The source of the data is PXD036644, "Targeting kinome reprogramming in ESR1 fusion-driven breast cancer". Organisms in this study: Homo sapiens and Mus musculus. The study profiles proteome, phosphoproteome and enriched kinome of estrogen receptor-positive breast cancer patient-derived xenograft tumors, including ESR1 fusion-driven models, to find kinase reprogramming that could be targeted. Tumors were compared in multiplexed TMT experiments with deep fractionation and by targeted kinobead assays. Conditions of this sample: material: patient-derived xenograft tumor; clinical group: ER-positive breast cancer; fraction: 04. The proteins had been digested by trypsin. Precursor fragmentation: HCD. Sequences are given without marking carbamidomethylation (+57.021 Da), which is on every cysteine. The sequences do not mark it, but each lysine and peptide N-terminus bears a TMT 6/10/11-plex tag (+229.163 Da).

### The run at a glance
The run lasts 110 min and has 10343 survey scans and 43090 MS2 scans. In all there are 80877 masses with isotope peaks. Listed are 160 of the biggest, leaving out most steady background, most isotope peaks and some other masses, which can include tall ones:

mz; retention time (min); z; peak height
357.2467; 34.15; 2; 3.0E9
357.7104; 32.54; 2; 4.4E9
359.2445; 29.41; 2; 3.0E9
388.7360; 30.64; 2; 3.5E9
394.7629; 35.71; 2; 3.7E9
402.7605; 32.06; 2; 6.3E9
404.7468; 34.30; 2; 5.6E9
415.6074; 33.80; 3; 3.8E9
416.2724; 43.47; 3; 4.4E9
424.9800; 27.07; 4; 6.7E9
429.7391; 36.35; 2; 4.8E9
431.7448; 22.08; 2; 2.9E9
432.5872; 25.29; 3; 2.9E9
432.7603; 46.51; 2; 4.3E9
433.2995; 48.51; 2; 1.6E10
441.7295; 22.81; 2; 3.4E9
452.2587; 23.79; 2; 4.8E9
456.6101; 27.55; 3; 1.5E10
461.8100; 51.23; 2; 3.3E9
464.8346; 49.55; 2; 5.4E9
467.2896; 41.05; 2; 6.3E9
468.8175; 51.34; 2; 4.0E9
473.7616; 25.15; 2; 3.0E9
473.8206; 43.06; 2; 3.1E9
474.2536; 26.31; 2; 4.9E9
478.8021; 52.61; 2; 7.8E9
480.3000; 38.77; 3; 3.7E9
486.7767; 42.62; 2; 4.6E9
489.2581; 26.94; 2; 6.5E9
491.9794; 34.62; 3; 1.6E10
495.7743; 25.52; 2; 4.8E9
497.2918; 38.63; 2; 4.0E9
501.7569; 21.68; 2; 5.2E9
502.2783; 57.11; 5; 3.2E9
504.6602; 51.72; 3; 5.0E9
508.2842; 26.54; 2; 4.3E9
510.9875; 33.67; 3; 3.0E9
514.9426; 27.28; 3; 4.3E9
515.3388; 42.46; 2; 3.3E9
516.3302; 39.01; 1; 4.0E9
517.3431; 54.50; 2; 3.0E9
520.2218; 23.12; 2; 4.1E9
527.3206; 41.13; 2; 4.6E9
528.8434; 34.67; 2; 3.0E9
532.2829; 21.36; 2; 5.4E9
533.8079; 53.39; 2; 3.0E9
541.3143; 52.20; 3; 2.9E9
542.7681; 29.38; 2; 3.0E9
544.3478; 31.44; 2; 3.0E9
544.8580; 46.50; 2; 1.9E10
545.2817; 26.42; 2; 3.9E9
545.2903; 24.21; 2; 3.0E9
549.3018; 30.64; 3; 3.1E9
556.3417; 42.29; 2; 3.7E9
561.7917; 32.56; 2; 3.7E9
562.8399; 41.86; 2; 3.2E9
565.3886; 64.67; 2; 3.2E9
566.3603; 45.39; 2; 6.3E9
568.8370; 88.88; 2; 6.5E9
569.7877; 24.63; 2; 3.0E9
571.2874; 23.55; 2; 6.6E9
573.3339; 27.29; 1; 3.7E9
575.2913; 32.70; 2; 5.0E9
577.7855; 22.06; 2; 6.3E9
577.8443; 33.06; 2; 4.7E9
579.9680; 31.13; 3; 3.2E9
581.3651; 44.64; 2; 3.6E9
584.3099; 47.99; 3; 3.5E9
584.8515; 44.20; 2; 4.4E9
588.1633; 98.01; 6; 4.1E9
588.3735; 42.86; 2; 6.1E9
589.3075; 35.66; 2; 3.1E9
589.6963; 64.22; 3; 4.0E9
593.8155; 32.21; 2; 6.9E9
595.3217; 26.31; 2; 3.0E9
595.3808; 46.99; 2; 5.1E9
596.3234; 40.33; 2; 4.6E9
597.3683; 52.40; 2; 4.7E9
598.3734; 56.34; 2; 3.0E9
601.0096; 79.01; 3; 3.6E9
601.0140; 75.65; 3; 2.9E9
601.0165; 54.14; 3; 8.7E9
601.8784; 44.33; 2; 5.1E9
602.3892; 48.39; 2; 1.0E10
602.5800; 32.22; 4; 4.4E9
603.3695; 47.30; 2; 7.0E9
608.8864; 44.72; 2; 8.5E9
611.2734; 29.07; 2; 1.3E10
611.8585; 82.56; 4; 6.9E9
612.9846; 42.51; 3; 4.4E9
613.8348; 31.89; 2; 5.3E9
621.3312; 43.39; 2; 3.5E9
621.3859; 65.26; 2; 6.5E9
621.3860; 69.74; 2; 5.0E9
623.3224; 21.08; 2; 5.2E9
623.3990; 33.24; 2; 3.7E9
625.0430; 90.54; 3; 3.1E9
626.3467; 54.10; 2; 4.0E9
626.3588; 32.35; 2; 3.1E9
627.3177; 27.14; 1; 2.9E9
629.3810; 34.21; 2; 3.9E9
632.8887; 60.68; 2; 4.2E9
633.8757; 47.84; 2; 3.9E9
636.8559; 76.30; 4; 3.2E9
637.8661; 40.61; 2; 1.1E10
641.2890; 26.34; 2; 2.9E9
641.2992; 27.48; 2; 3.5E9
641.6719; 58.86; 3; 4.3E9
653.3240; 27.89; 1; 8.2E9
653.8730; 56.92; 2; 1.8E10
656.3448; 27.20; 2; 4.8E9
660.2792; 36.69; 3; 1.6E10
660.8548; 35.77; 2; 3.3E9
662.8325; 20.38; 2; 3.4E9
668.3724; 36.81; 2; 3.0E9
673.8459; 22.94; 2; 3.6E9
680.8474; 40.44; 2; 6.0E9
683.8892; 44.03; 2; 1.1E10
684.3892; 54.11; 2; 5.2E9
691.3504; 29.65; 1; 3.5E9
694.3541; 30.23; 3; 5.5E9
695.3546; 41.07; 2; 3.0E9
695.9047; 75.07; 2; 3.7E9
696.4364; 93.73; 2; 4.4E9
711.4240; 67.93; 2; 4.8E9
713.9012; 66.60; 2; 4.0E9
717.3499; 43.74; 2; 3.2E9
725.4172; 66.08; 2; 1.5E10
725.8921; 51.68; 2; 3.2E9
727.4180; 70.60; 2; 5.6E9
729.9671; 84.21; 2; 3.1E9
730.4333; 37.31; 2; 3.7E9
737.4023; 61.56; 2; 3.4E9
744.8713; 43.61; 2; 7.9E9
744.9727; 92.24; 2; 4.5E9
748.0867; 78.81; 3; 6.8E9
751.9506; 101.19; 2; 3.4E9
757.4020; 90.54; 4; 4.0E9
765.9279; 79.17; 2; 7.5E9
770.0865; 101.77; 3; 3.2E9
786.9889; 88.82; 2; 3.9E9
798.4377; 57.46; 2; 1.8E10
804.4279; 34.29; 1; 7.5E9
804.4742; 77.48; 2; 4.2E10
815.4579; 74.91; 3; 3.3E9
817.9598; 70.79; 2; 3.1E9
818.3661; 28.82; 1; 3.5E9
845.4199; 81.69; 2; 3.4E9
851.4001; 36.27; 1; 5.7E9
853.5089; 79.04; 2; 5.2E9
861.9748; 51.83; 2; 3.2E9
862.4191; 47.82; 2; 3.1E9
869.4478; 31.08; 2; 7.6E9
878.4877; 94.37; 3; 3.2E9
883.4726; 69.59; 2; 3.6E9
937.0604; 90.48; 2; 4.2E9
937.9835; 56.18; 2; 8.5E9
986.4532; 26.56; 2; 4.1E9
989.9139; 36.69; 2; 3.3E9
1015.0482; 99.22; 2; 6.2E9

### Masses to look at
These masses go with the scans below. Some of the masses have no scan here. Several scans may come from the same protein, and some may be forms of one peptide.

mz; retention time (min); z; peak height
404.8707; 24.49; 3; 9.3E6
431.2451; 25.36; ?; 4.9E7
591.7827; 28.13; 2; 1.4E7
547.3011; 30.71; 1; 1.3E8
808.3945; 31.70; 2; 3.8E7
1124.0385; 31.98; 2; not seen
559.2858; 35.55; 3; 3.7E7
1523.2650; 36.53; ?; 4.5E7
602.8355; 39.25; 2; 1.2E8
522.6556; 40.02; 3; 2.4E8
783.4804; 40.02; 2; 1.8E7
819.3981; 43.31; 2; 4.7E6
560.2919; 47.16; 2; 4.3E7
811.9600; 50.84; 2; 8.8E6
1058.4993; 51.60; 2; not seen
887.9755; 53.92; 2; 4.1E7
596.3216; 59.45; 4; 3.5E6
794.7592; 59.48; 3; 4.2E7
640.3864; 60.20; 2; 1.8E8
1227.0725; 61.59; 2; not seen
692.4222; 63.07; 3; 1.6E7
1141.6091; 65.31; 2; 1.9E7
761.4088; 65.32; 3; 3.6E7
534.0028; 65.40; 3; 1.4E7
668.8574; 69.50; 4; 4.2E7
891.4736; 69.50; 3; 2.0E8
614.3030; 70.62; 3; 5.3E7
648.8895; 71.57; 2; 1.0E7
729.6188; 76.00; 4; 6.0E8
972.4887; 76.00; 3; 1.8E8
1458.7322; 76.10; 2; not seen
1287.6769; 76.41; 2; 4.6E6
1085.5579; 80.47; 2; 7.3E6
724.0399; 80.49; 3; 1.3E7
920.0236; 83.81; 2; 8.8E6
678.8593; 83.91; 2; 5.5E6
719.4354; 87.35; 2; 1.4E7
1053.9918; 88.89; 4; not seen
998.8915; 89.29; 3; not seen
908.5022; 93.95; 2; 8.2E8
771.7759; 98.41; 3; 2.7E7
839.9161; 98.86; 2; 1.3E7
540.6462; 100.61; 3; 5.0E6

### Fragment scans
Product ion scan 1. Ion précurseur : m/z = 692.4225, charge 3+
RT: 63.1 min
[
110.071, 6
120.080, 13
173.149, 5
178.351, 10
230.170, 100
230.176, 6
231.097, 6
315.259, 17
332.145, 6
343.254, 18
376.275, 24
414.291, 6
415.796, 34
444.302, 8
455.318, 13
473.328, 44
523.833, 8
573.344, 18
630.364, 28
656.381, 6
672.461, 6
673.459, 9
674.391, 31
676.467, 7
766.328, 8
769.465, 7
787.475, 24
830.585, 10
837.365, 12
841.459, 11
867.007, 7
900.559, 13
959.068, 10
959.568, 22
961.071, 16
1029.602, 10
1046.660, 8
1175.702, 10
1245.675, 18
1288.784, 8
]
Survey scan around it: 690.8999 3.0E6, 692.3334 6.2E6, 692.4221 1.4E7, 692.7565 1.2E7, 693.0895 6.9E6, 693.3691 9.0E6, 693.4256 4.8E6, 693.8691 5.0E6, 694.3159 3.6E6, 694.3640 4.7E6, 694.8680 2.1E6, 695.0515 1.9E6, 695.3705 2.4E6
Peptide call: ITETIIETDKPK (0.99)
Source protein: Coatomer subunit delta (ARCN1, P48444, Homo sapiens)
Interpreted peaks: whole tag 230.170 | int TE 231.097 | a1 315.259 | int TET 332.145 | b1 343.254 | y1 376.275 | y3++ 415.796 | b2 444.302 | y2-H2O 455.318 | y2 473.328 | y5++ 523.833 | b3 573.344 | b4-H2O 656.381 | b4 674.391 | b5-H2O 769.465 | b5 787.475 | y3 830.585 | y11++ 867.007 | b6 900.559 | b7 1029.602 | y5 1046.660 | y6 1175.702 | b9 1245.675 | y7 1288.784

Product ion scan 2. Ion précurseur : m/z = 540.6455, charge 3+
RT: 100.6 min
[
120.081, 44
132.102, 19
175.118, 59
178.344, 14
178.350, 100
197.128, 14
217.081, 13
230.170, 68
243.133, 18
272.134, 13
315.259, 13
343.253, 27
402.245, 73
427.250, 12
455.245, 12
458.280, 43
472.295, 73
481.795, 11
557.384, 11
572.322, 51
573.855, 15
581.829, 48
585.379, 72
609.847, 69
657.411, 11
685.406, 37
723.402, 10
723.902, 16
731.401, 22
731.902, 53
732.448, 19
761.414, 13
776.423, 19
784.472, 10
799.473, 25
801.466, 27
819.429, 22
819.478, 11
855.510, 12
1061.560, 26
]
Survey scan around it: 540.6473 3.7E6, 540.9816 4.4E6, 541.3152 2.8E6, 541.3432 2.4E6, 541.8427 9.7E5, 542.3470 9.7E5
Peptide call: unknown

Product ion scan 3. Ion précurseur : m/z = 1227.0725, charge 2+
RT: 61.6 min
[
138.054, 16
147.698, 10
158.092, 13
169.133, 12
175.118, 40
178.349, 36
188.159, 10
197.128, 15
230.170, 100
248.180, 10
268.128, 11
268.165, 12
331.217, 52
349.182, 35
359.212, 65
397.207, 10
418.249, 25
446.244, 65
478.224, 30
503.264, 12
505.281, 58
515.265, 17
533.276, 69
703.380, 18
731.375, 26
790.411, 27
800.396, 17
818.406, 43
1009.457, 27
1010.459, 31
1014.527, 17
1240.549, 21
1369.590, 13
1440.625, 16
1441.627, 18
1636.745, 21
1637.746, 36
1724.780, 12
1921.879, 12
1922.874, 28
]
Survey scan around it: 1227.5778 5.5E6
Peptide call: ESSPTSPVAETEGTIMEESSR (0.99)
Source protein: E3 ubiquitin-protein ligase UBR2 (UBR2, Q8IWV8, Homo sapiens)
Interpreted peaks: y1-NH3 158.092 | int PV-CO 169.133 | y1 175.118 | int PV 197.128 | whole tag 230.170 | int PVA 268.165 | a1 331.217 | y3 349.182 | b1 359.212 | int PVAE 397.207 | a2 418.249 | b2 446.244 | y4 478.224 | a3 505.281 | b3-H2O 515.265 | b3 533.276 | a5 703.380 | b5 731.375 | a6 790.411 | b6-H2O 800.396 | b6 818.406 | y9 1009.457 | y9 isotope 1010.459 | b8 1014.527

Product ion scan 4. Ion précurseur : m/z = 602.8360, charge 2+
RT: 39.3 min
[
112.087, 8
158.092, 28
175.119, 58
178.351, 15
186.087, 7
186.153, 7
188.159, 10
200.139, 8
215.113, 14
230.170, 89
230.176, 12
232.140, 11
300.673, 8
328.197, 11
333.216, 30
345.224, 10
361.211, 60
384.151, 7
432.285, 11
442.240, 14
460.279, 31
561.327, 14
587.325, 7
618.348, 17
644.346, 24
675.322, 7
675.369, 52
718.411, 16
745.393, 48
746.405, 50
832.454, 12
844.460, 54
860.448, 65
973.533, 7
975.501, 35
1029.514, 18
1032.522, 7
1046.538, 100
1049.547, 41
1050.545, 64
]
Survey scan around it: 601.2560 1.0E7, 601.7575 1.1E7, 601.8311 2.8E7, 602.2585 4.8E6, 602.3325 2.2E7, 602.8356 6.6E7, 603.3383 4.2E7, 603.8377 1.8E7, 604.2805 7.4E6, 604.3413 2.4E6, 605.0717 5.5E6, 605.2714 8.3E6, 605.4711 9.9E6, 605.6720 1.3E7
Peptide call: unassigned

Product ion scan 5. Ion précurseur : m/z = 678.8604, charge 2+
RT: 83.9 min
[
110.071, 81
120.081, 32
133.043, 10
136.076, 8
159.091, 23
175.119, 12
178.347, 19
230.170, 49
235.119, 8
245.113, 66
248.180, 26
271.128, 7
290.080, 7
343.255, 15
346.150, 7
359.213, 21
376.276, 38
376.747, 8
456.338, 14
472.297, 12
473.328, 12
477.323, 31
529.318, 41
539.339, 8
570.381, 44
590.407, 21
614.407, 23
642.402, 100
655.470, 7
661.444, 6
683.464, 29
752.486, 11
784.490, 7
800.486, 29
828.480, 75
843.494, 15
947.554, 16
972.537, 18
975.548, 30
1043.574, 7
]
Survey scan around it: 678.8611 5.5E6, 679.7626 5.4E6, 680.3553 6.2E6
Peptide call: EIGLWFHPE (0.99)
Source protein: Nucleoside diphosphate kinase A (NME1, P15531, Homo sapiens)
Interpreted peaks: immonium H 110.071 | immonium F 120.081 | immonium W 159.091 | whole tag 230.170 | int HP 235.119 | y2 245.113 | b1 359.213 | b2 472.297 | b3 529.318 | a4 614.407 | b4 642.402 | a5 800.486 | b5 828.480 | a6 947.554 | b6 975.548

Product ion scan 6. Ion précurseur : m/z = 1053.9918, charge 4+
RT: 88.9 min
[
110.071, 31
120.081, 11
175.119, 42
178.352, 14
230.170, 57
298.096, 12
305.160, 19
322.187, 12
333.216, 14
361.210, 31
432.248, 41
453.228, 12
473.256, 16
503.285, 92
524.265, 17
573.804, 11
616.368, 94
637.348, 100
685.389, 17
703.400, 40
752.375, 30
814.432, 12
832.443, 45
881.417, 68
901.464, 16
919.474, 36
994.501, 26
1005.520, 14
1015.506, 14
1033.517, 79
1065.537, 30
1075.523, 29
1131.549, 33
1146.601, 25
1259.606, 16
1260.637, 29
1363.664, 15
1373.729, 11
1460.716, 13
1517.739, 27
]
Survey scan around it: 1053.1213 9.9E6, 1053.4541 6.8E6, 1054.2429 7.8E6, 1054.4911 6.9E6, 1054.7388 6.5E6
Peptide call: MAAISESNINLCGSHCGVSIGEDGPSQM(ox)ALEDLAMFR (0.90)
Source protein: Transketolase (TKT, P29401, Homo sapiens)
Interpreted peaks: immonium H 110.071 | immonium F 120.081 | y1 175.119 | whole tag 230.170 | int HC 298.096 | y2-NH3 305.160 | y2 322.187 | a1 333.216 | b1 361.210 | b2 432.248 | y3 453.228 | b3 503.285 | y4 524.265 | b4 616.368 | y5 637.348 | b5-H2O 685.389 | b5 703.400 | y6 752.375 | b6-H2O 814.432 | b6 832.443 | y7 881.417 | b7-H2O 901.464 | b7 919.474 | y8 994.501 | a8 1005.520 | b8-H2O 1015.506 | b8 1033.517 | y9 1065.537 | b9 1146.601 | b10 1260.637 | y12-CH4SO 1363.664 | b11 1373.729 | y13-CH4SO 1460.716 | y14-CH4SO 1517.739

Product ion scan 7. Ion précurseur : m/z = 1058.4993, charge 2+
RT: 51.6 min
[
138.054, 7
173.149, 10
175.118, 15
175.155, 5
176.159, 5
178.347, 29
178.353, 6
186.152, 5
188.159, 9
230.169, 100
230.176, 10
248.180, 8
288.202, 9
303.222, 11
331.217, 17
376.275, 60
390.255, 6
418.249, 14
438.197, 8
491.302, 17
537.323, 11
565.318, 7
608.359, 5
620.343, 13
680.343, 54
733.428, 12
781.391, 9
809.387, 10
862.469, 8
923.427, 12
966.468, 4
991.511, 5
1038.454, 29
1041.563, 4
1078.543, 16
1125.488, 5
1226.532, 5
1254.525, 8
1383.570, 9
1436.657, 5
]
Peptide call: TSFDENDSEELEDK (0.99)
Source protein: Eukaryotic translation initiation factor 5B (Eif5b, Q05D44, Mus musculus)
Interpreted peaks: whole tag 230.169 | a1 303.222 | b1 331.217 | y1 376.275 | a2 390.255 | b2 418.249 | y2 491.302 | a3 537.323 | b3 565.318 | y3 620.343 | b4 680.343 | y4 733.428 | a5 781.391 | b5 809.387 | y5 862.469 | b6 923.427 | y6 991.511 | b7 1038.454 | y7 1078.543 | b8 1125.488 | a9 1226.532 | b9 1254.525 | b10 1383.570 | y10 1436.657

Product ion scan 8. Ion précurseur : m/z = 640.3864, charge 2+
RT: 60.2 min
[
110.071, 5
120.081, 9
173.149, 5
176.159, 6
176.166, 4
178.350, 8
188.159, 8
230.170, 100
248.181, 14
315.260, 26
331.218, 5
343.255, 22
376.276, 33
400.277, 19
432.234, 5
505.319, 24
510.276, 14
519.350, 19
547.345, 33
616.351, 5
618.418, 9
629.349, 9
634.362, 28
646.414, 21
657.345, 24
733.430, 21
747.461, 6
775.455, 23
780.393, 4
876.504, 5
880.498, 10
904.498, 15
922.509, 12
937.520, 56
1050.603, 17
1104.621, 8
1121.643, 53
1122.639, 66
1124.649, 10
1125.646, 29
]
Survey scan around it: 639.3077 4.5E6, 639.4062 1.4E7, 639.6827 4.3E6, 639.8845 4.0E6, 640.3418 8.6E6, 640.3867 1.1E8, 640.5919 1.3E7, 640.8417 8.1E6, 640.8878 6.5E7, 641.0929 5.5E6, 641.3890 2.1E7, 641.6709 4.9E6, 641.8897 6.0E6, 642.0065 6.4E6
Peptide call: IGFVEEK (0.99)
Source protein: PDZ and LIM domain protein 5 (Pdlim5, Q8CI51, Mus musculus)
Interpreted peaks: immonium F 120.081 | whole tag 230.170 | a1 315.260 | b1 343.255 | y1 376.276 | b2 400.277 | y2 505.319 | a3 519.350 | b3 547.345 | y3-H2O 616.351 | a4 618.418 | y3 634.362 | b4 646.414 | y4 733.430 | a5 747.461 | b5 775.455 | a6 876.504 | y5 880.498 | b6 904.498 | y6 937.520

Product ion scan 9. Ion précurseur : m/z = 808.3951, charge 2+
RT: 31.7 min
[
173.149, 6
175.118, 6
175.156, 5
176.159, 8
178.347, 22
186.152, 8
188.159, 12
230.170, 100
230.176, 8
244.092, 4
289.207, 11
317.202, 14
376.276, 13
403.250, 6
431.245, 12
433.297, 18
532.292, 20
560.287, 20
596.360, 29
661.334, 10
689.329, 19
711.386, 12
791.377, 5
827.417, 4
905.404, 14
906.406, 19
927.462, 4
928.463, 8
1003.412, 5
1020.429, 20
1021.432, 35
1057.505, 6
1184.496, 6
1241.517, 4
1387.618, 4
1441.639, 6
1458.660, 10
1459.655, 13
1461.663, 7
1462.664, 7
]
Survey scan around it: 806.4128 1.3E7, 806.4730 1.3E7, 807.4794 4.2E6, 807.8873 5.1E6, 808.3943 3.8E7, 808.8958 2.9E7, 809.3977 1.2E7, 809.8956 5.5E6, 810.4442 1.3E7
Peptide call: SNEETDDYGK (0.99)
Source protein: Cyclin-dependent kinase 12 (CDK12, Q9NYV4, Homo sapiens)
Interpreted peaks: whole tag 230.170 | int NE 244.092 | a1 289.207 | b1 317.202 | y1 376.276 | a2 403.250 | b2 431.245 | y2 433.297 | a3 532.292 | b3 560.287 | y3 596.360 | a4 661.334 | b4 689.329 | y4 711.386 | b6 905.404 | y6 927.462 | b7-NH3 1003.412 | b7 1020.429

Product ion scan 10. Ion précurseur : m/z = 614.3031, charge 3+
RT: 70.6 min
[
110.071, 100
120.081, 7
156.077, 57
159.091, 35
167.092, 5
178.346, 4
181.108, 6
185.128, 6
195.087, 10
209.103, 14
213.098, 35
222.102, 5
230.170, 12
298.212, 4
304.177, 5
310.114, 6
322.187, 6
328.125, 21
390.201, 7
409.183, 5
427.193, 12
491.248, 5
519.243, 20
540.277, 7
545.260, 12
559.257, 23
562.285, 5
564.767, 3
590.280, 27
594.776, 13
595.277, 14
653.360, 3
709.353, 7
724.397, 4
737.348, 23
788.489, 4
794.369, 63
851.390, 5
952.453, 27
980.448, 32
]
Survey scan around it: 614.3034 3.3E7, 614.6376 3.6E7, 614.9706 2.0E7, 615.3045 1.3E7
Peptide call: CEAFGWHAIIVDGH (0.99)
Source protein: Transketolase (TKT, P29401, Homo sapiens)
Interpreted peaks: immonium H 110.071 | immonium F 120.081 | y1 156.077 | immonium W 159.091 | int HA-CO 181.108 | int AI 185.128 | y2-H2O 195.087 | int HA 209.103 | y2 213.098 | whole tag 230.170 | int AII 298.212 | y3-H2O 310.114 | int HAI 322.187 | y3 328.125 | b1 390.201 | y4-H2O 409.183 | y4 427.193 | a2 491.248 | b2 519.243 | y5 540.277 | b7++ 559.257 | a3 562.285 | b3 590.280 | b8++ 594.776 | b8++ isotope 595.277 | y6 653.360 | a4 709.353 | y7 724.397 | b4 737.348 | b5 794.369 | a6 952.453 | b6 980.448

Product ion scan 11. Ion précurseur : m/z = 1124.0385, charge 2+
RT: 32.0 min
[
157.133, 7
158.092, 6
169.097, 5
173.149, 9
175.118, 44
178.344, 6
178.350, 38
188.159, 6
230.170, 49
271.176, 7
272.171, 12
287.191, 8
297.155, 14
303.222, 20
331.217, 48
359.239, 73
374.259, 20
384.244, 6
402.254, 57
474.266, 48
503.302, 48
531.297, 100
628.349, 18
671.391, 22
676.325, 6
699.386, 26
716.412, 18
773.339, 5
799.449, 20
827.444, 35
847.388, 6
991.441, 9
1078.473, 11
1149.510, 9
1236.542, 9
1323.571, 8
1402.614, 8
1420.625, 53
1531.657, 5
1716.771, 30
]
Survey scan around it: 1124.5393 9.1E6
Peptide call: TAEPAQPSSASGSGNSDDAIR (0.99)
Source protein: Homeobox protein cut-like 1 (CUX1, P39880, Homo sapiens)
Interpreted peaks: y1-NH3 158.092 | int PA 169.097 | y1 175.118 | whole tag 230.170 | y2-NH3 271.176 | int PAQ 297.155 | a1 303.222 | b1 331.217 | y3 359.239 | a2 374.259 | b2-H2O 384.244 | b2 402.254 | y4 474.266 | a3 503.302 | b3 531.297 | b4 628.349 | a5 671.391 | y6 676.325 | b5 699.386 | y7-NH3 773.339 | a6 799.449 | b6 827.444 | y8 847.388 | y10 991.441 | y11 1078.473 | y12 1149.510 | y13 1236.542 | y14 1323.571 | y15-H2O 1402.614 | y15 1420.625 | y16-NH3 1531.657 | y18 1716.771

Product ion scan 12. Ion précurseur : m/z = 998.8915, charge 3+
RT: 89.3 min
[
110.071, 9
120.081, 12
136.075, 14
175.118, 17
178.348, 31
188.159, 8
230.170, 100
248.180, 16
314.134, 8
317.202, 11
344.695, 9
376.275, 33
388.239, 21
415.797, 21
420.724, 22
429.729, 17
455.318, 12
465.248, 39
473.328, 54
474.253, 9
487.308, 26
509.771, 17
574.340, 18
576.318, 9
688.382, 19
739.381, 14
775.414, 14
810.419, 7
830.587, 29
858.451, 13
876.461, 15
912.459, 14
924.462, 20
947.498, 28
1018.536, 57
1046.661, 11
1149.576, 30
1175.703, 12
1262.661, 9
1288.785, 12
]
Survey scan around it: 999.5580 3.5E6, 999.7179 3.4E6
Against scan 1, this peptide measures about 919.41 Da heavier. Shared peaks include scan 1's y1, y2, y3, y3++, y5, y6 and y7. Shifted by that mass: scan 1's b1 to 1262.661 (b12 here).
Peptide call: SAVSGGSTAAMITETIIETDKPK (0.99)
Source protein: Coatomer subunit delta (ARCN1, P48444, Homo sapiens)
Interpreted peaks: whole tag 230.170 | b1 317.202 | y1 376.275 | b2 388.239 | y3++ 415.797 | y2-H2O 455.318 | y2 473.328 | b3 487.308 | b4 574.340 | b6 688.382 | b7 775.414 | y3 830.587 | b8-H2O 858.451 | b8 876.461 | b9 947.498 | b10 1018.536 | y5 1046.661 | b11 1149.576 | y6 1175.703 | b12 1262.661 | y7 1288.785

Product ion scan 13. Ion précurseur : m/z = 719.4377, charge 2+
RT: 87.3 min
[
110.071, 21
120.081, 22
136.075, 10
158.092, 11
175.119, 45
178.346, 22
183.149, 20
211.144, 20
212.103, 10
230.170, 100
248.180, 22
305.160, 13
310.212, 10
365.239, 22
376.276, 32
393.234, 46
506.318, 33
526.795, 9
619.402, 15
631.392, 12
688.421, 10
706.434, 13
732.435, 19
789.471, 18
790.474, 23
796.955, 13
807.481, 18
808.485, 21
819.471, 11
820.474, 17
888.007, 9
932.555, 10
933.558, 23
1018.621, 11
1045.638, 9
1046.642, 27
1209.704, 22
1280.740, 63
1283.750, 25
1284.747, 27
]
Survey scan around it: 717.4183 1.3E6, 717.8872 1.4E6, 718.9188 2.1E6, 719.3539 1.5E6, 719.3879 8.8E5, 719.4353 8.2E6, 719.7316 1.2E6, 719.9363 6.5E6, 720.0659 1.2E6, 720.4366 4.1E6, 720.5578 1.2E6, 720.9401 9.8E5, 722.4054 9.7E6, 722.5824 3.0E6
Peptide call: YIISTPIVFR (0.99)
Source protein: Expressed sequence AI182371 (AI182371, A2AS37, Mus musculus)
Interpreted peaks: immonium F 120.081 | immonium Y 136.075 | y1-NH3 158.092 | y1 175.119 | whole tag 230.170 | y2-NH3 305.160 | int PIV 310.212 | a1 365.239 | b1 393.234 | b2 506.318 | b3 619.402 | y5 631.392 | b4-H2O 688.421 | b4 706.434 | y6 732.435 | b5-H2O 789.471 | b5 807.481 | y7 819.471 | y8 932.555 | y9 1045.638

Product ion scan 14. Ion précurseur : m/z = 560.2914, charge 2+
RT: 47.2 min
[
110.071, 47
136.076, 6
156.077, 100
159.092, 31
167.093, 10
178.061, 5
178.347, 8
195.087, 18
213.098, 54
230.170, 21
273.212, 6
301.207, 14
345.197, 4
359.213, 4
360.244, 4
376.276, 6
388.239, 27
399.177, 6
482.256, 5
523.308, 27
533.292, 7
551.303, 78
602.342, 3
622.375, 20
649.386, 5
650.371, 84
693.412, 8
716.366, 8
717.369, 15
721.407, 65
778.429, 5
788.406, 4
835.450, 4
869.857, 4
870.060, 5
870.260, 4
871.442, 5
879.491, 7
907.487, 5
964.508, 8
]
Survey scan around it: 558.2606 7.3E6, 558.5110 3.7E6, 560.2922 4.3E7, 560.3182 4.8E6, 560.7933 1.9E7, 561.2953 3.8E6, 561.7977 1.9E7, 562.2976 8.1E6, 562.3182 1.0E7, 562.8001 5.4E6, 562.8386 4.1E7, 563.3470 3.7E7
Peptide call: ASYVAWGH (0.99)
Source protein: Omega-amidase NIT2 (Nit2, Q9JHW2, Mus musculus)
Interpreted peaks: immonium H 110.071 | immonium Y 136.076 | y1 156.077 | immonium W 159.092 | y2-H2O 195.087 | y2 213.098 | whole tag 230.170 | a1 273.212 | b1 301.207 | a2 360.244 | b2 388.239 | y3 399.177 | a3 523.308 | b3-H2O 533.292 | b3 551.303 | a4 622.375 | b4 650.371 | a5 693.412 | b5 721.407 | a6 879.491 | b6 907.487 | b7 964.508

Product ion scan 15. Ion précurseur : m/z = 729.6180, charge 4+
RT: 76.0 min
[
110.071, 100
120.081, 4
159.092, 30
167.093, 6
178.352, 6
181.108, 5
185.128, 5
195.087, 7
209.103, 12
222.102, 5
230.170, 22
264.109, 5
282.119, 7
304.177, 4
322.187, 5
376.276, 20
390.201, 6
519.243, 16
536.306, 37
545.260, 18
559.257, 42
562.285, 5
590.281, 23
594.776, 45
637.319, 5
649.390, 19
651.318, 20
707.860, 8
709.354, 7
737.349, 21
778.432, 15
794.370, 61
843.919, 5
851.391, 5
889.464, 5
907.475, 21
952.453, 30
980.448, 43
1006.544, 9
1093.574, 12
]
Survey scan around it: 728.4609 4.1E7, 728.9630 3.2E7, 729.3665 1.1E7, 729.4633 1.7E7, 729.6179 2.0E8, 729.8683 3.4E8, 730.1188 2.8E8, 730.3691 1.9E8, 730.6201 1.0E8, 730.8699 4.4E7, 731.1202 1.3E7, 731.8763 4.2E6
Against scan 10, this peptide measures about 1074.56 Da heavier. Recurring here: scan 10's b1, b2, b3, b4, b5, b6, b7++ and b8++.
Peptide call: CEAFGWHAIIVDGHSVEELCK (0.99)
Source protein: Transketolase (TKT, P29401, Homo sapiens)
Interpreted peaks: immonium H 110.071 | immonium F 120.081 | immonium W 159.092 | int GH-CO 167.093 | int HA-CO 181.108 | int AI 185.128 | int GH 195.087 | int HA 209.103 | whole tag 230.170 | int GHS-H2O 264.109 | int GHS 282.119 | int HAI 322.187 | y1 376.276 | b1 390.201 | b2 519.243 | y2 536.306 | b7++ 559.257 | a3 562.285 | b3 590.281 | b8++ 594.776 | y3 649.390 | b9++ 651.318 | b10++ 707.860 | a4 709.354 | b4 737.349 | y4 778.432 | b5 794.370 | y5-H2O 889.464 | y5 907.475 | a6 952.453 | b6 980.448 | y6 1006.544 | y7 1093.574

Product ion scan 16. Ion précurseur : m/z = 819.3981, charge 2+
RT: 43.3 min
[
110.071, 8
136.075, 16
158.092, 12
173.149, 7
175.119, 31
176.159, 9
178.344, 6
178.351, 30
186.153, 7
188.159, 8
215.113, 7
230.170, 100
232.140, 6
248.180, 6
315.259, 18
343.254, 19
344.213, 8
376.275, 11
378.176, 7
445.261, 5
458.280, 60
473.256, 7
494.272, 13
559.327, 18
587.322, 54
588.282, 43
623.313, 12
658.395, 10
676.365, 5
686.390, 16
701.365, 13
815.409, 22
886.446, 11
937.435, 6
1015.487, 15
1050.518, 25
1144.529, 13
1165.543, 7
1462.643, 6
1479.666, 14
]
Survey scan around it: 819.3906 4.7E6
Peptide call: NEDLNAEEVYGR (0.99)
Source protein: Lanosterol 14-alpha demethylase (Cyp51a1, Q8K0C4, Mus musculus)
Interpreted peaks: immonium Y 136.075 | y1-NH3 158.092 | y1 175.119 | y2-NH3 215.113 | whole tag 230.170 | y2 232.140 | b1 344.213 | y3-NH3 378.176 | a2 445.261 | b2 473.256 | y4 494.272 | b3 588.282 | y5 623.313 | b4 701.365 | b5 815.409 | b6 886.446 | y8 937.435 | b7 1015.487 | y9 1050.518 | b8 1144.529 | y10 1165.543

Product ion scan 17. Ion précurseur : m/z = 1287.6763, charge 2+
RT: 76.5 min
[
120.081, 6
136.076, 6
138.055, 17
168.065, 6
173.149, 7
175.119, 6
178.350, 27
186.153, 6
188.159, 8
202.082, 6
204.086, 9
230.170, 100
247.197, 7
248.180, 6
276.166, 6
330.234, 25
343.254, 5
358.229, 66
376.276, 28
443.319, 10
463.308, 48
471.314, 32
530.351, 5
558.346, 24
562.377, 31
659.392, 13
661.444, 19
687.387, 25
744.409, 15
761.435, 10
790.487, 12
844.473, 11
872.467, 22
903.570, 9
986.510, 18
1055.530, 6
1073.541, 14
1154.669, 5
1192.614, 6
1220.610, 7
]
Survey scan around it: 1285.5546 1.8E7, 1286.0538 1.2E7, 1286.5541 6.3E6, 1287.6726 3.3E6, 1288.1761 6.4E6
Peptide call: QLSEGQNSFSNSYLEVVSK (0.99)
Source protein: Expressed sequence AI182371 (AI182371, A2AS37, Mus musculus)
Interpreted peaks: immonium F 120.081 | immonium Y 136.076 | int NS 202.082 | whole tag 230.170 | a1 330.234 | b1 358.229 | y1 376.276 | a2 443.319 | y2 463.308 | b2 471.314 | a3 530.351 | b3 558.346 | y3 562.377 | a4 659.392 | y4 661.444 | b4 687.387 | b5 744.409 | y5 790.487 | a6 844.473 | b6 872.467 | y6 903.570 | b7 986.510 | b8-H2O 1055.530 | b8 1073.541 | a9 1192.614 | b9 1220.610

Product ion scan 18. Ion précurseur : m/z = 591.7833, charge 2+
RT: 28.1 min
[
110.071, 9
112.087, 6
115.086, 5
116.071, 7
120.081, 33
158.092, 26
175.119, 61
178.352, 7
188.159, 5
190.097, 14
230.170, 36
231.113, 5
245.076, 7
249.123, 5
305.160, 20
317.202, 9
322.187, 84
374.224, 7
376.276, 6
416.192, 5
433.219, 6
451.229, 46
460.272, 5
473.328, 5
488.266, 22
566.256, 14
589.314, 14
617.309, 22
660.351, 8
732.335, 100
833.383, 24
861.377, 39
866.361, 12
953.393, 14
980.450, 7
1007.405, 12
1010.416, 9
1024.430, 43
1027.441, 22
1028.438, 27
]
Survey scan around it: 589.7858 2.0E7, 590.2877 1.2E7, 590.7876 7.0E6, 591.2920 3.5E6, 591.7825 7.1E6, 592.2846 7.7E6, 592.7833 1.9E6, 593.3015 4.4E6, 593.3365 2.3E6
Peptide call: SGNEDEFR (0.99)
Source protein: Pancreatic alpha-amylase (AMY2A, P04746, Homo sapiens) (or a close relative)
Interpreted peaks: immonium R-NH3 112.087 | immonium F 120.081 | y1-NH3 158.092 | y1 175.119 | whole tag 230.170 | int ED 245.076 | y2-NH3 305.160 | b1 317.202 | y2 322.187 | b2 374.224 | y3-H2O 433.219 | y3 451.229 | a3 460.272 | b3 488.266 | y4 566.256 | a4 589.314 | b4 617.309 | b5 732.335 | a6 833.383 | b6 861.377 | y7 866.361

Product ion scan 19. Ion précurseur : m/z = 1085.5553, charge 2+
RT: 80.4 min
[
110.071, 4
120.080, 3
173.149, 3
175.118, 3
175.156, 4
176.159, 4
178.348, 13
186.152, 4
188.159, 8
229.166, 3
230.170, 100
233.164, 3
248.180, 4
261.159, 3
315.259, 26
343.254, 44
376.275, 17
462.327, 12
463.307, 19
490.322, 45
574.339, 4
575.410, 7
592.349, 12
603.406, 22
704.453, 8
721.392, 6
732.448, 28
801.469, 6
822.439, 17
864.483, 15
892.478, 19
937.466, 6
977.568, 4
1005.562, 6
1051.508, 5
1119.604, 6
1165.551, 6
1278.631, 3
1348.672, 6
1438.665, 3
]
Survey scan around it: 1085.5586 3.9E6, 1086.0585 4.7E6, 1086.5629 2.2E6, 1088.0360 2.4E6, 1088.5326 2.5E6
Peptide call: LFLECLNNDTEESK (0.99)
Source protein: Ubiquitin-protein ligase E3B (UBE3B, Q7Z3V4, Homo sapiens)
Interpreted peaks: immonium F 120.080 | whole tag 230.170 | int FL-CO 233.164 | int FL 261.159 | a1 315.259 | b1 343.254 | y1 376.275 | a2 462.327 | y2 463.307 | b2 490.322 | y3-H2O 574.339 | a3 575.410 | y3 592.349 | b3 603.406 | a4 704.453 | y4 721.392 | b4 732.448 | y5 822.439 | a5 864.483 | b5 892.478 | y6 937.466 | a6 977.568 | b6 1005.562 | y7 1051.508 | b7 1119.604 | y8 1165.551 | y9 1278.631 | b9 1348.672 | y10 1438.665

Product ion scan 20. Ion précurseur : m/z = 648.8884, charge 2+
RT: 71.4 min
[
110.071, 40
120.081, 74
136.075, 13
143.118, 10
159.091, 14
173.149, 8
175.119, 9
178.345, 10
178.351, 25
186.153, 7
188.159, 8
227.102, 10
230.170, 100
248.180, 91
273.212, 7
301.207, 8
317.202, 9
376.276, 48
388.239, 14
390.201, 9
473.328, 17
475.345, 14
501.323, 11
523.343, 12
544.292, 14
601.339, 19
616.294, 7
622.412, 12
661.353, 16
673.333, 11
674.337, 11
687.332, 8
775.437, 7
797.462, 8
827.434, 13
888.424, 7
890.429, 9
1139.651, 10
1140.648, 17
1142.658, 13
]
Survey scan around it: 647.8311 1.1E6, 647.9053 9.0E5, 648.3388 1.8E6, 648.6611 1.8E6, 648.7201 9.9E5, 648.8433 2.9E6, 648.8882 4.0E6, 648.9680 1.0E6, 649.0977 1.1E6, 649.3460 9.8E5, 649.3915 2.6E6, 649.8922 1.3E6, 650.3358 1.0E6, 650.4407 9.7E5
Peptide call: SALCIFK (0.99)
Source protein: Ubiquitin-protein ligase E3B (UBE3B, Q7Z3V4, Homo sapiens)
Interpreted peaks: immonium F 120.081 | whole tag 230.170 | b1 317.202 | y1 376.276 | b2 388.239 | a3 473.328 | b3 501.323 | y2 523.343 | b4 661.353

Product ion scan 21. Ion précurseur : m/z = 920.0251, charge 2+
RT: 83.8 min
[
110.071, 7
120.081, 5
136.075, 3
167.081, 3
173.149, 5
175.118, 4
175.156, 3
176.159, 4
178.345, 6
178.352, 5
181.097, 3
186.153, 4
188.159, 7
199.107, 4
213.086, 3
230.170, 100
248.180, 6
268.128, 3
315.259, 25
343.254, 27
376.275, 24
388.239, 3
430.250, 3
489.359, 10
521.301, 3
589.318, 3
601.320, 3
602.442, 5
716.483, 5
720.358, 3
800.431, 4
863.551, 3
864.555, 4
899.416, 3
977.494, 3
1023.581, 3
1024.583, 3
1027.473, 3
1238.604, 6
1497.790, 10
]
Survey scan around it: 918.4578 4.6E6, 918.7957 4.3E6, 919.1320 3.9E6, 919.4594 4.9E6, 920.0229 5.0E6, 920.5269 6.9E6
Peptide call: LPTSSTCFNLLK (0.99)
Source protein: Ubiquitin-protein ligase E3B (UBE3B, Q7Z3V4, Homo sapiens)
Interpreted peaks: immonium F 120.081 | whole tag 230.170 | a1 315.259 | b1 343.254 | y1 376.275 | y2 489.359 | y3 602.442 | y4 716.483 | y5 863.551 | y5 isotope 864.555 | y6 1023.581 | y6 isotope 1024.583

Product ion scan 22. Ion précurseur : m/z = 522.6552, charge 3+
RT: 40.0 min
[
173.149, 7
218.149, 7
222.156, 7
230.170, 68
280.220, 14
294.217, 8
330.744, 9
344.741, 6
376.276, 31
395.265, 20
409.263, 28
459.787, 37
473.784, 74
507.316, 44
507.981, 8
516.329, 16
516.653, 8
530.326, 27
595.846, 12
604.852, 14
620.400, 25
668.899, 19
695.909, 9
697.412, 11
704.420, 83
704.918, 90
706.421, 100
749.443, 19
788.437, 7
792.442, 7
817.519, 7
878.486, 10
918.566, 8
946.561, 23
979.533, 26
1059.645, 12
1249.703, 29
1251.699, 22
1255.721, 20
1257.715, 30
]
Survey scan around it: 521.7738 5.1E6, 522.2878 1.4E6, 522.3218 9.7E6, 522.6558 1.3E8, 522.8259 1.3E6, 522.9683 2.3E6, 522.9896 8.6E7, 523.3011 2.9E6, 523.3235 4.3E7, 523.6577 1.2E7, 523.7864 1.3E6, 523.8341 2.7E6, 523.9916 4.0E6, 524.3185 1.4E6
Peptide call: KTEEIMK (0.99)
Source protein: Acyl-coenzyme A diphosphatase NUDT19 (NUDT19, A8MXV4, Homo sapiens)
Interpreted peaks: whole tag 230.170 | b1++ 294.217 | b2++ 344.741 | y1 376.276 | b3++ 409.263 | b4++ 473.784 | y2 507.316 | precursor-H2O+++ 516.653 | b5++ 530.326 | b6++ 595.846 | y3 620.400 | y4 749.443 | b3 817.519 | y5 878.486 | a4 918.566 | b4 946.561 | y6 979.533 | b5 1059.645

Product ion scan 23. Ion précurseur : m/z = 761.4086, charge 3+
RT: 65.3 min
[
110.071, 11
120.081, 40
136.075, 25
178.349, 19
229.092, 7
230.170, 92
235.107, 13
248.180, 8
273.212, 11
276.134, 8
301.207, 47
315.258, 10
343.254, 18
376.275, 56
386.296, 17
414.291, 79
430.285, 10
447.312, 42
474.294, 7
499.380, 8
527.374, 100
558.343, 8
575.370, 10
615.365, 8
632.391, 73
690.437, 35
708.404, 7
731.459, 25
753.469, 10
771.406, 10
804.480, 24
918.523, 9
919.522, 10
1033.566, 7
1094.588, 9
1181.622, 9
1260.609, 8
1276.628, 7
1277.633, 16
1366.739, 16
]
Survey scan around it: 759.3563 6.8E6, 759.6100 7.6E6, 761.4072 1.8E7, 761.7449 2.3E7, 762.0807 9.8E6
Peptide call: AIIYNNNEDFQVGQAK (0.99)
Source protein: Transketolase (TKT, P29401, Homo sapiens)
Interpreted peaks: immonium F 120.081 | immonium Y 136.075 | int NN 229.092 | whole tag 230.170 | a1 273.212 | int FQ 276.134 | b1 301.207 | y1 376.275 | a2 386.296 | b2 414.291 | y2-NH3 430.285 | y2 447.312 | a3 499.380 | b3 527.374 | y3-NH3 558.343 | y3 575.370 | y4-NH3 615.365 | y4 632.391 | b4 690.437 | y5 731.459 | b5 804.480 | b6 918.523 | b6 isotope 919.522 | b9 1276.628

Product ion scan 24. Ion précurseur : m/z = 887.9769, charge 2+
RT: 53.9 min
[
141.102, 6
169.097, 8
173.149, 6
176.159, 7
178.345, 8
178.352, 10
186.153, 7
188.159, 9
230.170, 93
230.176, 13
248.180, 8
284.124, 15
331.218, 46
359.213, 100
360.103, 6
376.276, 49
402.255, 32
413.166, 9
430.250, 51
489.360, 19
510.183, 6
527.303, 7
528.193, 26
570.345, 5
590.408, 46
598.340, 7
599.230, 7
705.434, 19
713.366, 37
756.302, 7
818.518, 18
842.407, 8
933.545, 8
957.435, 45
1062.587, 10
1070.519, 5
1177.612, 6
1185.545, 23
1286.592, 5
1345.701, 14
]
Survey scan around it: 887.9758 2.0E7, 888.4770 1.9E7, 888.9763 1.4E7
Peptide call: EAPADEDIDTLK (0.99)
Source protein: Ankycorbin (Rai14, Q9EP71, Mus musculus)
Interpreted peaks: int AP-CO 141.102 | int AP 169.097 | whole tag 230.170 | int PAD 284.124 | a1 331.218 | b1 359.213 | int DED 360.103 | y1 376.276 | a2 402.255 | int PADE 413.166 | b2 430.250 | y2 489.360 | b3 527.303 | int PADED 528.193 | a4 570.345 | y3 590.408 | b4 598.340 | y4 705.434 | b5 713.366 | y5 818.518 | b6 842.407 | y6 933.545 | b7 957.435 | y7 1062.587 | b8 1070.519 | y8 1177.612 | b9 1185.545 | b10 1286.592 | y10 1345.701

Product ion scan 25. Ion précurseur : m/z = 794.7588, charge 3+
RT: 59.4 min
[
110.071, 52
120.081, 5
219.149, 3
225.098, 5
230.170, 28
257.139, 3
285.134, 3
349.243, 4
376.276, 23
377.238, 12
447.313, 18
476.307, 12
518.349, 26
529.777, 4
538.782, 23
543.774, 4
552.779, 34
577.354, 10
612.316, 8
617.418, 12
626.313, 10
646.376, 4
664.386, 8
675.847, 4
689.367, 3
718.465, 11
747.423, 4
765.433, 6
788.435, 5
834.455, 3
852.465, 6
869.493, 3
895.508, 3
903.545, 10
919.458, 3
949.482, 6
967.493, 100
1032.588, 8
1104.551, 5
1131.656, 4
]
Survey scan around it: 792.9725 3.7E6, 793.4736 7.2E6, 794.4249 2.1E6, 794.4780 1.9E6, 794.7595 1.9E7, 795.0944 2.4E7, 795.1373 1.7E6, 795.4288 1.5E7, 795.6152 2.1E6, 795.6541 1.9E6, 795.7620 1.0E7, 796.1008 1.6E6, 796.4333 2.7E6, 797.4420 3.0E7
Peptide call: FVTSTSDHFVEGQTVAAK (0.99)
Source protein: Protein RRP5 homolog (PDCD11, Q14690, Homo sapiens)
Interpreted peaks: immonium H 110.071 | immonium F 120.081 | whole tag 230.170 | int HF-CO 257.139 | int HF 285.134 | a1 349.243 | y1 376.276 | b1 377.238 | y2 447.313 | b2 476.307 | y3 518.349 | b8-H2O++ 543.774 | b8++ 552.779 | b3 577.354 | y4 617.418 | b9++ 626.313 | b4-H2O 646.376 | b4 664.386 | b10++ 675.847 | y5 718.465 | b5-H2O 747.423 | b5 765.433 | b6-H2O 834.455 | b6 852.465 | y7 903.545 | b7-H2O 949.482 | b7 967.493 | y8 1032.588 | b8 1104.551 | y9 1131.656

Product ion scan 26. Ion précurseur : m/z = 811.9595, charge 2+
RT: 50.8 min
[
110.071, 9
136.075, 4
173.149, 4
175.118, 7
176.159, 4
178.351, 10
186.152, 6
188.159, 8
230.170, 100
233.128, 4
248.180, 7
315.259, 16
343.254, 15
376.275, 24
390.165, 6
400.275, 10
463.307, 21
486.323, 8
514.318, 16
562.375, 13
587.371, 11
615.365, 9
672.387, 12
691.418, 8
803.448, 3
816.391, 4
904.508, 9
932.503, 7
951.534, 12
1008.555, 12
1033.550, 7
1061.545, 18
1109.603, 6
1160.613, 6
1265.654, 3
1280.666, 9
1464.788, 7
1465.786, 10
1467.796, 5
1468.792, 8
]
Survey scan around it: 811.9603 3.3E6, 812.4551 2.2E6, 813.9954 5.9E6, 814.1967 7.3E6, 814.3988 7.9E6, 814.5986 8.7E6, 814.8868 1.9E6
Peptide call: IGNTGPYEVSK (0.99)
Source protein: Translin-associated protein X (TSNAX, Q99598, Homo sapiens)
Interpreted peaks: immonium Y 136.075 | whole tag 230.170 | a1 315.259 | b1 343.254 | y1 376.275 | int PYE 390.165 | b2 400.275 | y2 463.307 | a3 486.323 | b3 514.318 | y3 562.375 | a4 587.371 | b4 615.365 | b5 672.387 | y4 691.418 | precursor-NH3++ 803.448 | a7 904.508 | b7 932.503 | y6 951.534 | y7 1008.555 | a8 1033.550 | b8 1061.545 | y8 1109.603 | b9 1160.613 | y10 1280.666

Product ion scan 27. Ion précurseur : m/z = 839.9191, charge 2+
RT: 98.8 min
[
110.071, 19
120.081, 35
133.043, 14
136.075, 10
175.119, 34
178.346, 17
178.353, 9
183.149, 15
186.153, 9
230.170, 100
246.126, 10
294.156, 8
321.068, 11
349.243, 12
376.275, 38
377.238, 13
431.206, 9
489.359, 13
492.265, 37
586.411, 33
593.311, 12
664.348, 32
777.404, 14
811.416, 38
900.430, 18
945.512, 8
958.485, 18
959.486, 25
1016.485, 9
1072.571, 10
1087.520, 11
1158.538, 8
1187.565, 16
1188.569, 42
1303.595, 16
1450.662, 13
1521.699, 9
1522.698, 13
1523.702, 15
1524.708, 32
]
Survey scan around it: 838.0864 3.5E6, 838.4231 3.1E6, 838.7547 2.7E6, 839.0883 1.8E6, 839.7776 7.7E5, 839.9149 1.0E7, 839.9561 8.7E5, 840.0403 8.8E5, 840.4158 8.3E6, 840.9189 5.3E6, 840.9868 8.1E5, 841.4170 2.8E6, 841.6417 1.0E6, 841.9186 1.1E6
Peptide call: FDTAFFLCCLR (0.99)
Source protein: Acyl-coenzyme A diphosphatase NUDT19 (NUDT19, A8MXV4, Homo sapiens)
Interpreted peaks: immonium F 120.081 | immonium C(cam) 133.043 | y1 175.119 | whole tag 230.170 | a1 349.243 | b1 377.238 | y3-NH3 431.206 | b2 492.265 | b3 593.311 | b4 664.348 | b5 811.416 | b6 958.485 | y9 1187.565

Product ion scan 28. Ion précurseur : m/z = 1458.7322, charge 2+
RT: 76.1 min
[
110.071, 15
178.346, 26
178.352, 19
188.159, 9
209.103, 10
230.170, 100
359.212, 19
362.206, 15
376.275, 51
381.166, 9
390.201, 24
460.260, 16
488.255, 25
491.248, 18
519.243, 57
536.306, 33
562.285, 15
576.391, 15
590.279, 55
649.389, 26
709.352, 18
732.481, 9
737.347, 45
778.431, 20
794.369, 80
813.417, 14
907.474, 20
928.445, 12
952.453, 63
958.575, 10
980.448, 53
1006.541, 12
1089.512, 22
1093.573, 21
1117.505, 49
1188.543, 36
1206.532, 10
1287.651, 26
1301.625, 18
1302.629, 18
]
Peptide call: CEAFGWHAIIVDGHSVEELCK via the M+1 peak (0.99)
Source protein: Transketolase (TKT, P29401, Homo sapiens)
Interpreted peaks: immonium H 110.071 | int HA 209.103 | whole tag 230.170 | a1 362.206 | y1 376.275 | int GWH 381.166 | b1 390.201 | a2 491.248 | b2 519.243 | y2 536.306 | a3 562.285 | b3 590.279 | y3 649.389 | a4 709.352 | b4 737.347 | y4 778.431 | b5 794.369 | y5 907.474 | a6 952.453 | b6 980.448 | y6 1006.541 | a7 1089.512 | y7 1093.573 | b7 1117.505 | b8 1188.543 | y9 1287.651 | b9 1301.625 | b9 isotope 1302.629

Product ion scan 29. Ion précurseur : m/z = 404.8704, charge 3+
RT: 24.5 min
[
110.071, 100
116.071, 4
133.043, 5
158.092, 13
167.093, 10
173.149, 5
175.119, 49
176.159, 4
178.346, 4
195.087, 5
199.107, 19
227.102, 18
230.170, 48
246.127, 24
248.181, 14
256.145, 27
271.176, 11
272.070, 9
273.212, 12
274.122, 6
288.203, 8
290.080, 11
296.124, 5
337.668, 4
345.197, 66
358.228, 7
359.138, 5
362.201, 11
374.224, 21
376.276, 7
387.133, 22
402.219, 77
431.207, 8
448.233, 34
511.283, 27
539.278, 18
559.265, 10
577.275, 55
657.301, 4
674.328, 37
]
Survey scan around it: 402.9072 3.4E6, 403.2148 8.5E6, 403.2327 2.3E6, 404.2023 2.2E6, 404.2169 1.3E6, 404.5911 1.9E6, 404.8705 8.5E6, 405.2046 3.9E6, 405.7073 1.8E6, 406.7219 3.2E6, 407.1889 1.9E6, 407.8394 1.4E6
Peptide call: N(deam)GHPECIR (0.99)
Source protein: Ankycorbin (Rai14, Q9EP71, Mus musculus)
Interpreted peaks: immonium H 110.071 | immonium C(cam) 133.043 | y1-NH3 158.092 | int GH-CO 167.093 | y1 175.119 | int GH 195.087 | int PE-CO 199.107 | int PE 227.102 | whole tag 230.170 | int CI-CO 246.127 | y2-NH3 271.176 | int EC-H2O 272.070 | int CI 274.122 | y2 288.203 | int EC 290.080 | y5++ 337.668 | b1 345.197 | a2 374.224 | int PEC 387.133 | b2 402.219 | y3-NH3 431.207 | y3 448.233 | a3 511.283 | b3 539.278 | y4-H2O 559.265 | y4 577.275 | y5-NH3 657.301 | y5 674.328

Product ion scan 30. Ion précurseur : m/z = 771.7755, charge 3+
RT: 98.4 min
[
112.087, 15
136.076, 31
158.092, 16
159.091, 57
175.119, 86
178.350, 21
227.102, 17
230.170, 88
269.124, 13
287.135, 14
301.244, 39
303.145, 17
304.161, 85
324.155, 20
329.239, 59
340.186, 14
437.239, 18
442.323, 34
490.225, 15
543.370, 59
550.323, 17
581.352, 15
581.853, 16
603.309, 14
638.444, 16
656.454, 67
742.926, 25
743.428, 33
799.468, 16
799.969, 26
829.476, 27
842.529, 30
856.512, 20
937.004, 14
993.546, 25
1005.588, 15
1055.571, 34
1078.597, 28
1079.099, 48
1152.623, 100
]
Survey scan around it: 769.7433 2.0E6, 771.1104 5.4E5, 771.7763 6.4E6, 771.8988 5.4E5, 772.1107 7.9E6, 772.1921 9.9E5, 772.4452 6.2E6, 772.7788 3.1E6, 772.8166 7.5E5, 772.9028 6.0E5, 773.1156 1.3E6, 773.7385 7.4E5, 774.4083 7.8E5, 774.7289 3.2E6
Peptide call: VITLWYRPPELLLGEER (0.99)
Source protein: Cyclin-dependent kinase 12 (CDK12, Q9NYV4, Homo sapiens) (or a close relative)
Interpreted peaks: immonium R-NH3 112.087 | immonium Y 136.076 | y1-NH3 158.092 | immonium W 159.091 | y1 175.119 | int PE 227.102 | whole tag 230.170 | y2-NH3 287.135 | a1 301.244 | y2 304.161 | int PPE 324.155 | b1 329.239 | int PEL 340.186 | int PPEL 437.239 | b2 442.323 | y4 490.225 | b3 543.370 | int PPELL 550.323 | b7++ 581.352 | b7++ isotope 581.853 | y5 603.309 | b4-H2O 638.444 | b4 656.454 | b10++ 742.926 | b10++ isotope 743.428 | b11++ 799.468 | b11++ isotope 799.969 | y7 829.476 | b5 842.529 | b6 1005.588 | y9 1055.571 | y10 1152.623

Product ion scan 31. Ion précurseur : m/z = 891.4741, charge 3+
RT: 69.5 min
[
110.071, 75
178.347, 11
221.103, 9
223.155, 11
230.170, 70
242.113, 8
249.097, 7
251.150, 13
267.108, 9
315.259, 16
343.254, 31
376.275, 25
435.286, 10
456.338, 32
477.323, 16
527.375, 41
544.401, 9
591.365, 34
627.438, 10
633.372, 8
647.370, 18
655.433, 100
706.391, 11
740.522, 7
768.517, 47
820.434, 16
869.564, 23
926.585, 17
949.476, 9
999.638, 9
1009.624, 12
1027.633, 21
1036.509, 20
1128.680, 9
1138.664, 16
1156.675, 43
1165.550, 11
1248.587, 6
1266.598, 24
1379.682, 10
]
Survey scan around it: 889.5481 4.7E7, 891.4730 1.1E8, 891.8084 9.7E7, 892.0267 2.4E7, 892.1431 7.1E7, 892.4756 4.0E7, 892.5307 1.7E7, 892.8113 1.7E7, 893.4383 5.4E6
Peptide call: ILAQITGTEHLTESENDNTK (0.99)
Source protein: PDZ and LIM domain protein 5 (Pdlim5, Q8CI51, Mus musculus)
Interpreted peaks: immonium H 110.071 | int HL-CO 223.155 | whole tag 230.170 | int EH-H2O 249.097 | int HL 251.150 | int EH 267.108 | a1 315.259 | b1 343.254 | y1 376.275 | b2 456.338 | y2 477.323 | b3 527.375 | y3 591.365 | a4 627.438 | b10++ 647.370 | b4 655.433 | y4 706.391 | a5 740.522 | b5 768.517 | y5 820.434 | b6 869.564 | b7 926.585 | y6 949.476 | a8 999.638 | b8-H2O 1009.624 | b8 1027.633 | y7 1036.509 | a9 1128.680 | b9-H2O 1138.664 | b9 1156.675 | y8 1165.550 | y9-H2O 1248.587 | y9 1266.598 | y10 1379.682

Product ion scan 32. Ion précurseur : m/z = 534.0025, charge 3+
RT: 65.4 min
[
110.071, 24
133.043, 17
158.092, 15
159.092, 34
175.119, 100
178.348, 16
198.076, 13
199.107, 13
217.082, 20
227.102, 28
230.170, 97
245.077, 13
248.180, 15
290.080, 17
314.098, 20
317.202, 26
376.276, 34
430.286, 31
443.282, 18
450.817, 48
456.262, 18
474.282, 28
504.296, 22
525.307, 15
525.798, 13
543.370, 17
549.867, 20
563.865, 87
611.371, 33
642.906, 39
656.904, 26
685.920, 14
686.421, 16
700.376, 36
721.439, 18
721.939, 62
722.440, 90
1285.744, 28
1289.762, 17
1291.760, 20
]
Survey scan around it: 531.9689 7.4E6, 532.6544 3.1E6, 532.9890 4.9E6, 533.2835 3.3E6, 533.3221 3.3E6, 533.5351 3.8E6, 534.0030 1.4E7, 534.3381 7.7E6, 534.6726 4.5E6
Peptide call: SIIKPEWIR (0.99)
Source protein: Ubiquitin-protein ligase E3B (UBE3B, Q7Z3V4, Homo sapiens)
Interpreted peaks: y1-NH3 158.092 | immonium W 159.092 | y1 175.119 | whole tag 230.170 | b1 317.202 | b2 430.286 | b4++ 450.817 | y3 474.282 | b3 543.370 | b6++ 563.865 | b7++ 656.904 | y5 700.376

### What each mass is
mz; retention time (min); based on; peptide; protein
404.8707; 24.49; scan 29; N(deam)GHPECIR; Rai14
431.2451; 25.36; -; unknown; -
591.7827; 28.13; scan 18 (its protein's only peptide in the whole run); SGNEDEFR; AMY2A (or a close relative) (rests on one peptide)
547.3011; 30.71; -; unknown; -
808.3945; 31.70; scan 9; SNEETDDYGK; CDK12
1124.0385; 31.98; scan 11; TAEPAQPSSASGSGNSDDAIR; CUX1
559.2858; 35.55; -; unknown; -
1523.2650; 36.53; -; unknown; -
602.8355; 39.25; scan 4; unknown; -
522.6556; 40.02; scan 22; KTEEIMK; NUDT19
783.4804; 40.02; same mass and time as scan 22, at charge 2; KTEEIMK; NUDT19
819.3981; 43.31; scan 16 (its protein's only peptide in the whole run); NEDLNAEEVYGR; Cyp51a1 (rests on one peptide)
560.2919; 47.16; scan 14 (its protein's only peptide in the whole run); ASYVAWGH; Nit2 (rests on one peptide)
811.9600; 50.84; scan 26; IGNTGPYEVSK; TSNAX
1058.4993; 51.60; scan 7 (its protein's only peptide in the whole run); TSFDENDSEELEDK; Eif5b (rests on one peptide)
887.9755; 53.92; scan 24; EAPADEDIDTLK; Rai14
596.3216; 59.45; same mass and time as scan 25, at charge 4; FVTSTSDHFVEGQTVAAK; PDCD11
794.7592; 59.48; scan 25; FVTSTSDHFVEGQTVAAK; PDCD11
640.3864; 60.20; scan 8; IGFVEEK; Pdlim5
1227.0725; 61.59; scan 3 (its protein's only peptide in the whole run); ESSPTSPVAETEGTIMEESSR; UBR2 (rests on one peptide)
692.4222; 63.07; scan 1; ITETIIETDKPK; ARCN1
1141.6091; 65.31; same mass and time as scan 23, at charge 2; AIIYNNNEDFQVGQAK; TKT
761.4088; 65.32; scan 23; AIIYNNNEDFQVGQAK; TKT
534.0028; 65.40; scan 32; SIIKPEWIR; UBE3B
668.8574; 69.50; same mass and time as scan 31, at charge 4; ILAQITGTEHLTESENDNTK; Pdlim5
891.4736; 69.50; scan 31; ILAQITGTEHLTESENDNTK; Pdlim5
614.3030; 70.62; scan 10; CEAFGWHAIIVDGH; TKT
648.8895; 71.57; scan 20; SALCIFK; UBE3B
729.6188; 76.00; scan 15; CEAFGWHAIIVDGHSVEELCK; TKT
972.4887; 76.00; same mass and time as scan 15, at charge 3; CEAFGWHAIIVDGHSVEELCK; TKT
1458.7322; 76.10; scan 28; CEAFGWHAIIVDGHSVEELCK via the M+1 peak; TKT
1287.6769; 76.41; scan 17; QLSEGQNSFSNSYLEVVSK; Expressed sequence AI182371 (A2AS37)
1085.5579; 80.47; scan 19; LFLECLNNDTEESK; UBE3B
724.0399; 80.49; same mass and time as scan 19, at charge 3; LFLECLNNDTEESK; UBE3B
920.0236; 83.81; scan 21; LPTSSTCFNLLK; UBE3B
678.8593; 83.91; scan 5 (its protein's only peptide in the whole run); EIGLWFHPE; NME1 (rests on one peptide)
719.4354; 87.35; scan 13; YIISTPIVFR; Expressed sequence AI182371 (A2AS37)
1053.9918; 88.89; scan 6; MAAISESNINLCGSHCGVSIGEDGPSQM(ox)ALEDLAMFR; TKT
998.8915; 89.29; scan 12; SAVSGGSTAAMITETIIETDKPK; ARCN1
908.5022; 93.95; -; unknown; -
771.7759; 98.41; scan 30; VITLWYRPPELLLGEER; CDK12 (or a close relative)
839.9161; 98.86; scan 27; FDTAFFLCCLR; NUDT19
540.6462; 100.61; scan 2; unknown; -

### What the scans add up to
- Scans 1 and 12: 2 peptides of Coatomer subunit delta (ARCN1, P48444, Homo sapiens). These scans cover residues 189-211 of its 511 residues.
- Scans 6, 10, 15, 23 and 28: 4 peptides of Transketolase (TKT, P29401, Homo sapiens). These scans cover residues 206-226, 402-438 and 478-493 of its 623 residues.
- Scans 8 and 31: 2 peptides of PDZ and LIM domain protein 5 (Pdlim5, Q8CI51, Mus musculus). These scans cover residues 285-304 and 451-457 of its 591 residues.
- Scans 9 and 30: 2 peptides of Cyclin-dependent kinase 12 (CDK12, Q9NYV4, Homo sapiens). These scans cover residues 154-163 and 896-912 of its 1490 residues. 1 of the peptides could also come from a close relative.
- Scans 13 and 17: 2 peptides of Expressed sequence AI182371 (AI182371, A2AS37, Mus musculus). These scans cover residues 31-40 and 99-117 of its 356 residues.
- Scans 19, 20, 21 and 32: 4 peptides of Ubiquitin-protein ligase E3B (UBE3B, Q7Z3V4, Homo sapiens). These scans cover residues 72-78, 510-523, 905-913 and 1030-1041 of its 1068 residues.
- Scans 22 and 27: 2 peptides of Acyl-coenzyme A diphosphatase NUDT19 (NUDT19, A8MXV4, Homo sapiens). These scans cover residues 212-222 and 328-334 of its 375 residues.
- Scans 24 and 29: 2 peptides of Ankycorbin (Rai14, Q9EP71, Mus musculus). These scans cover residues 96-103 and 525-536 of its 979 residues.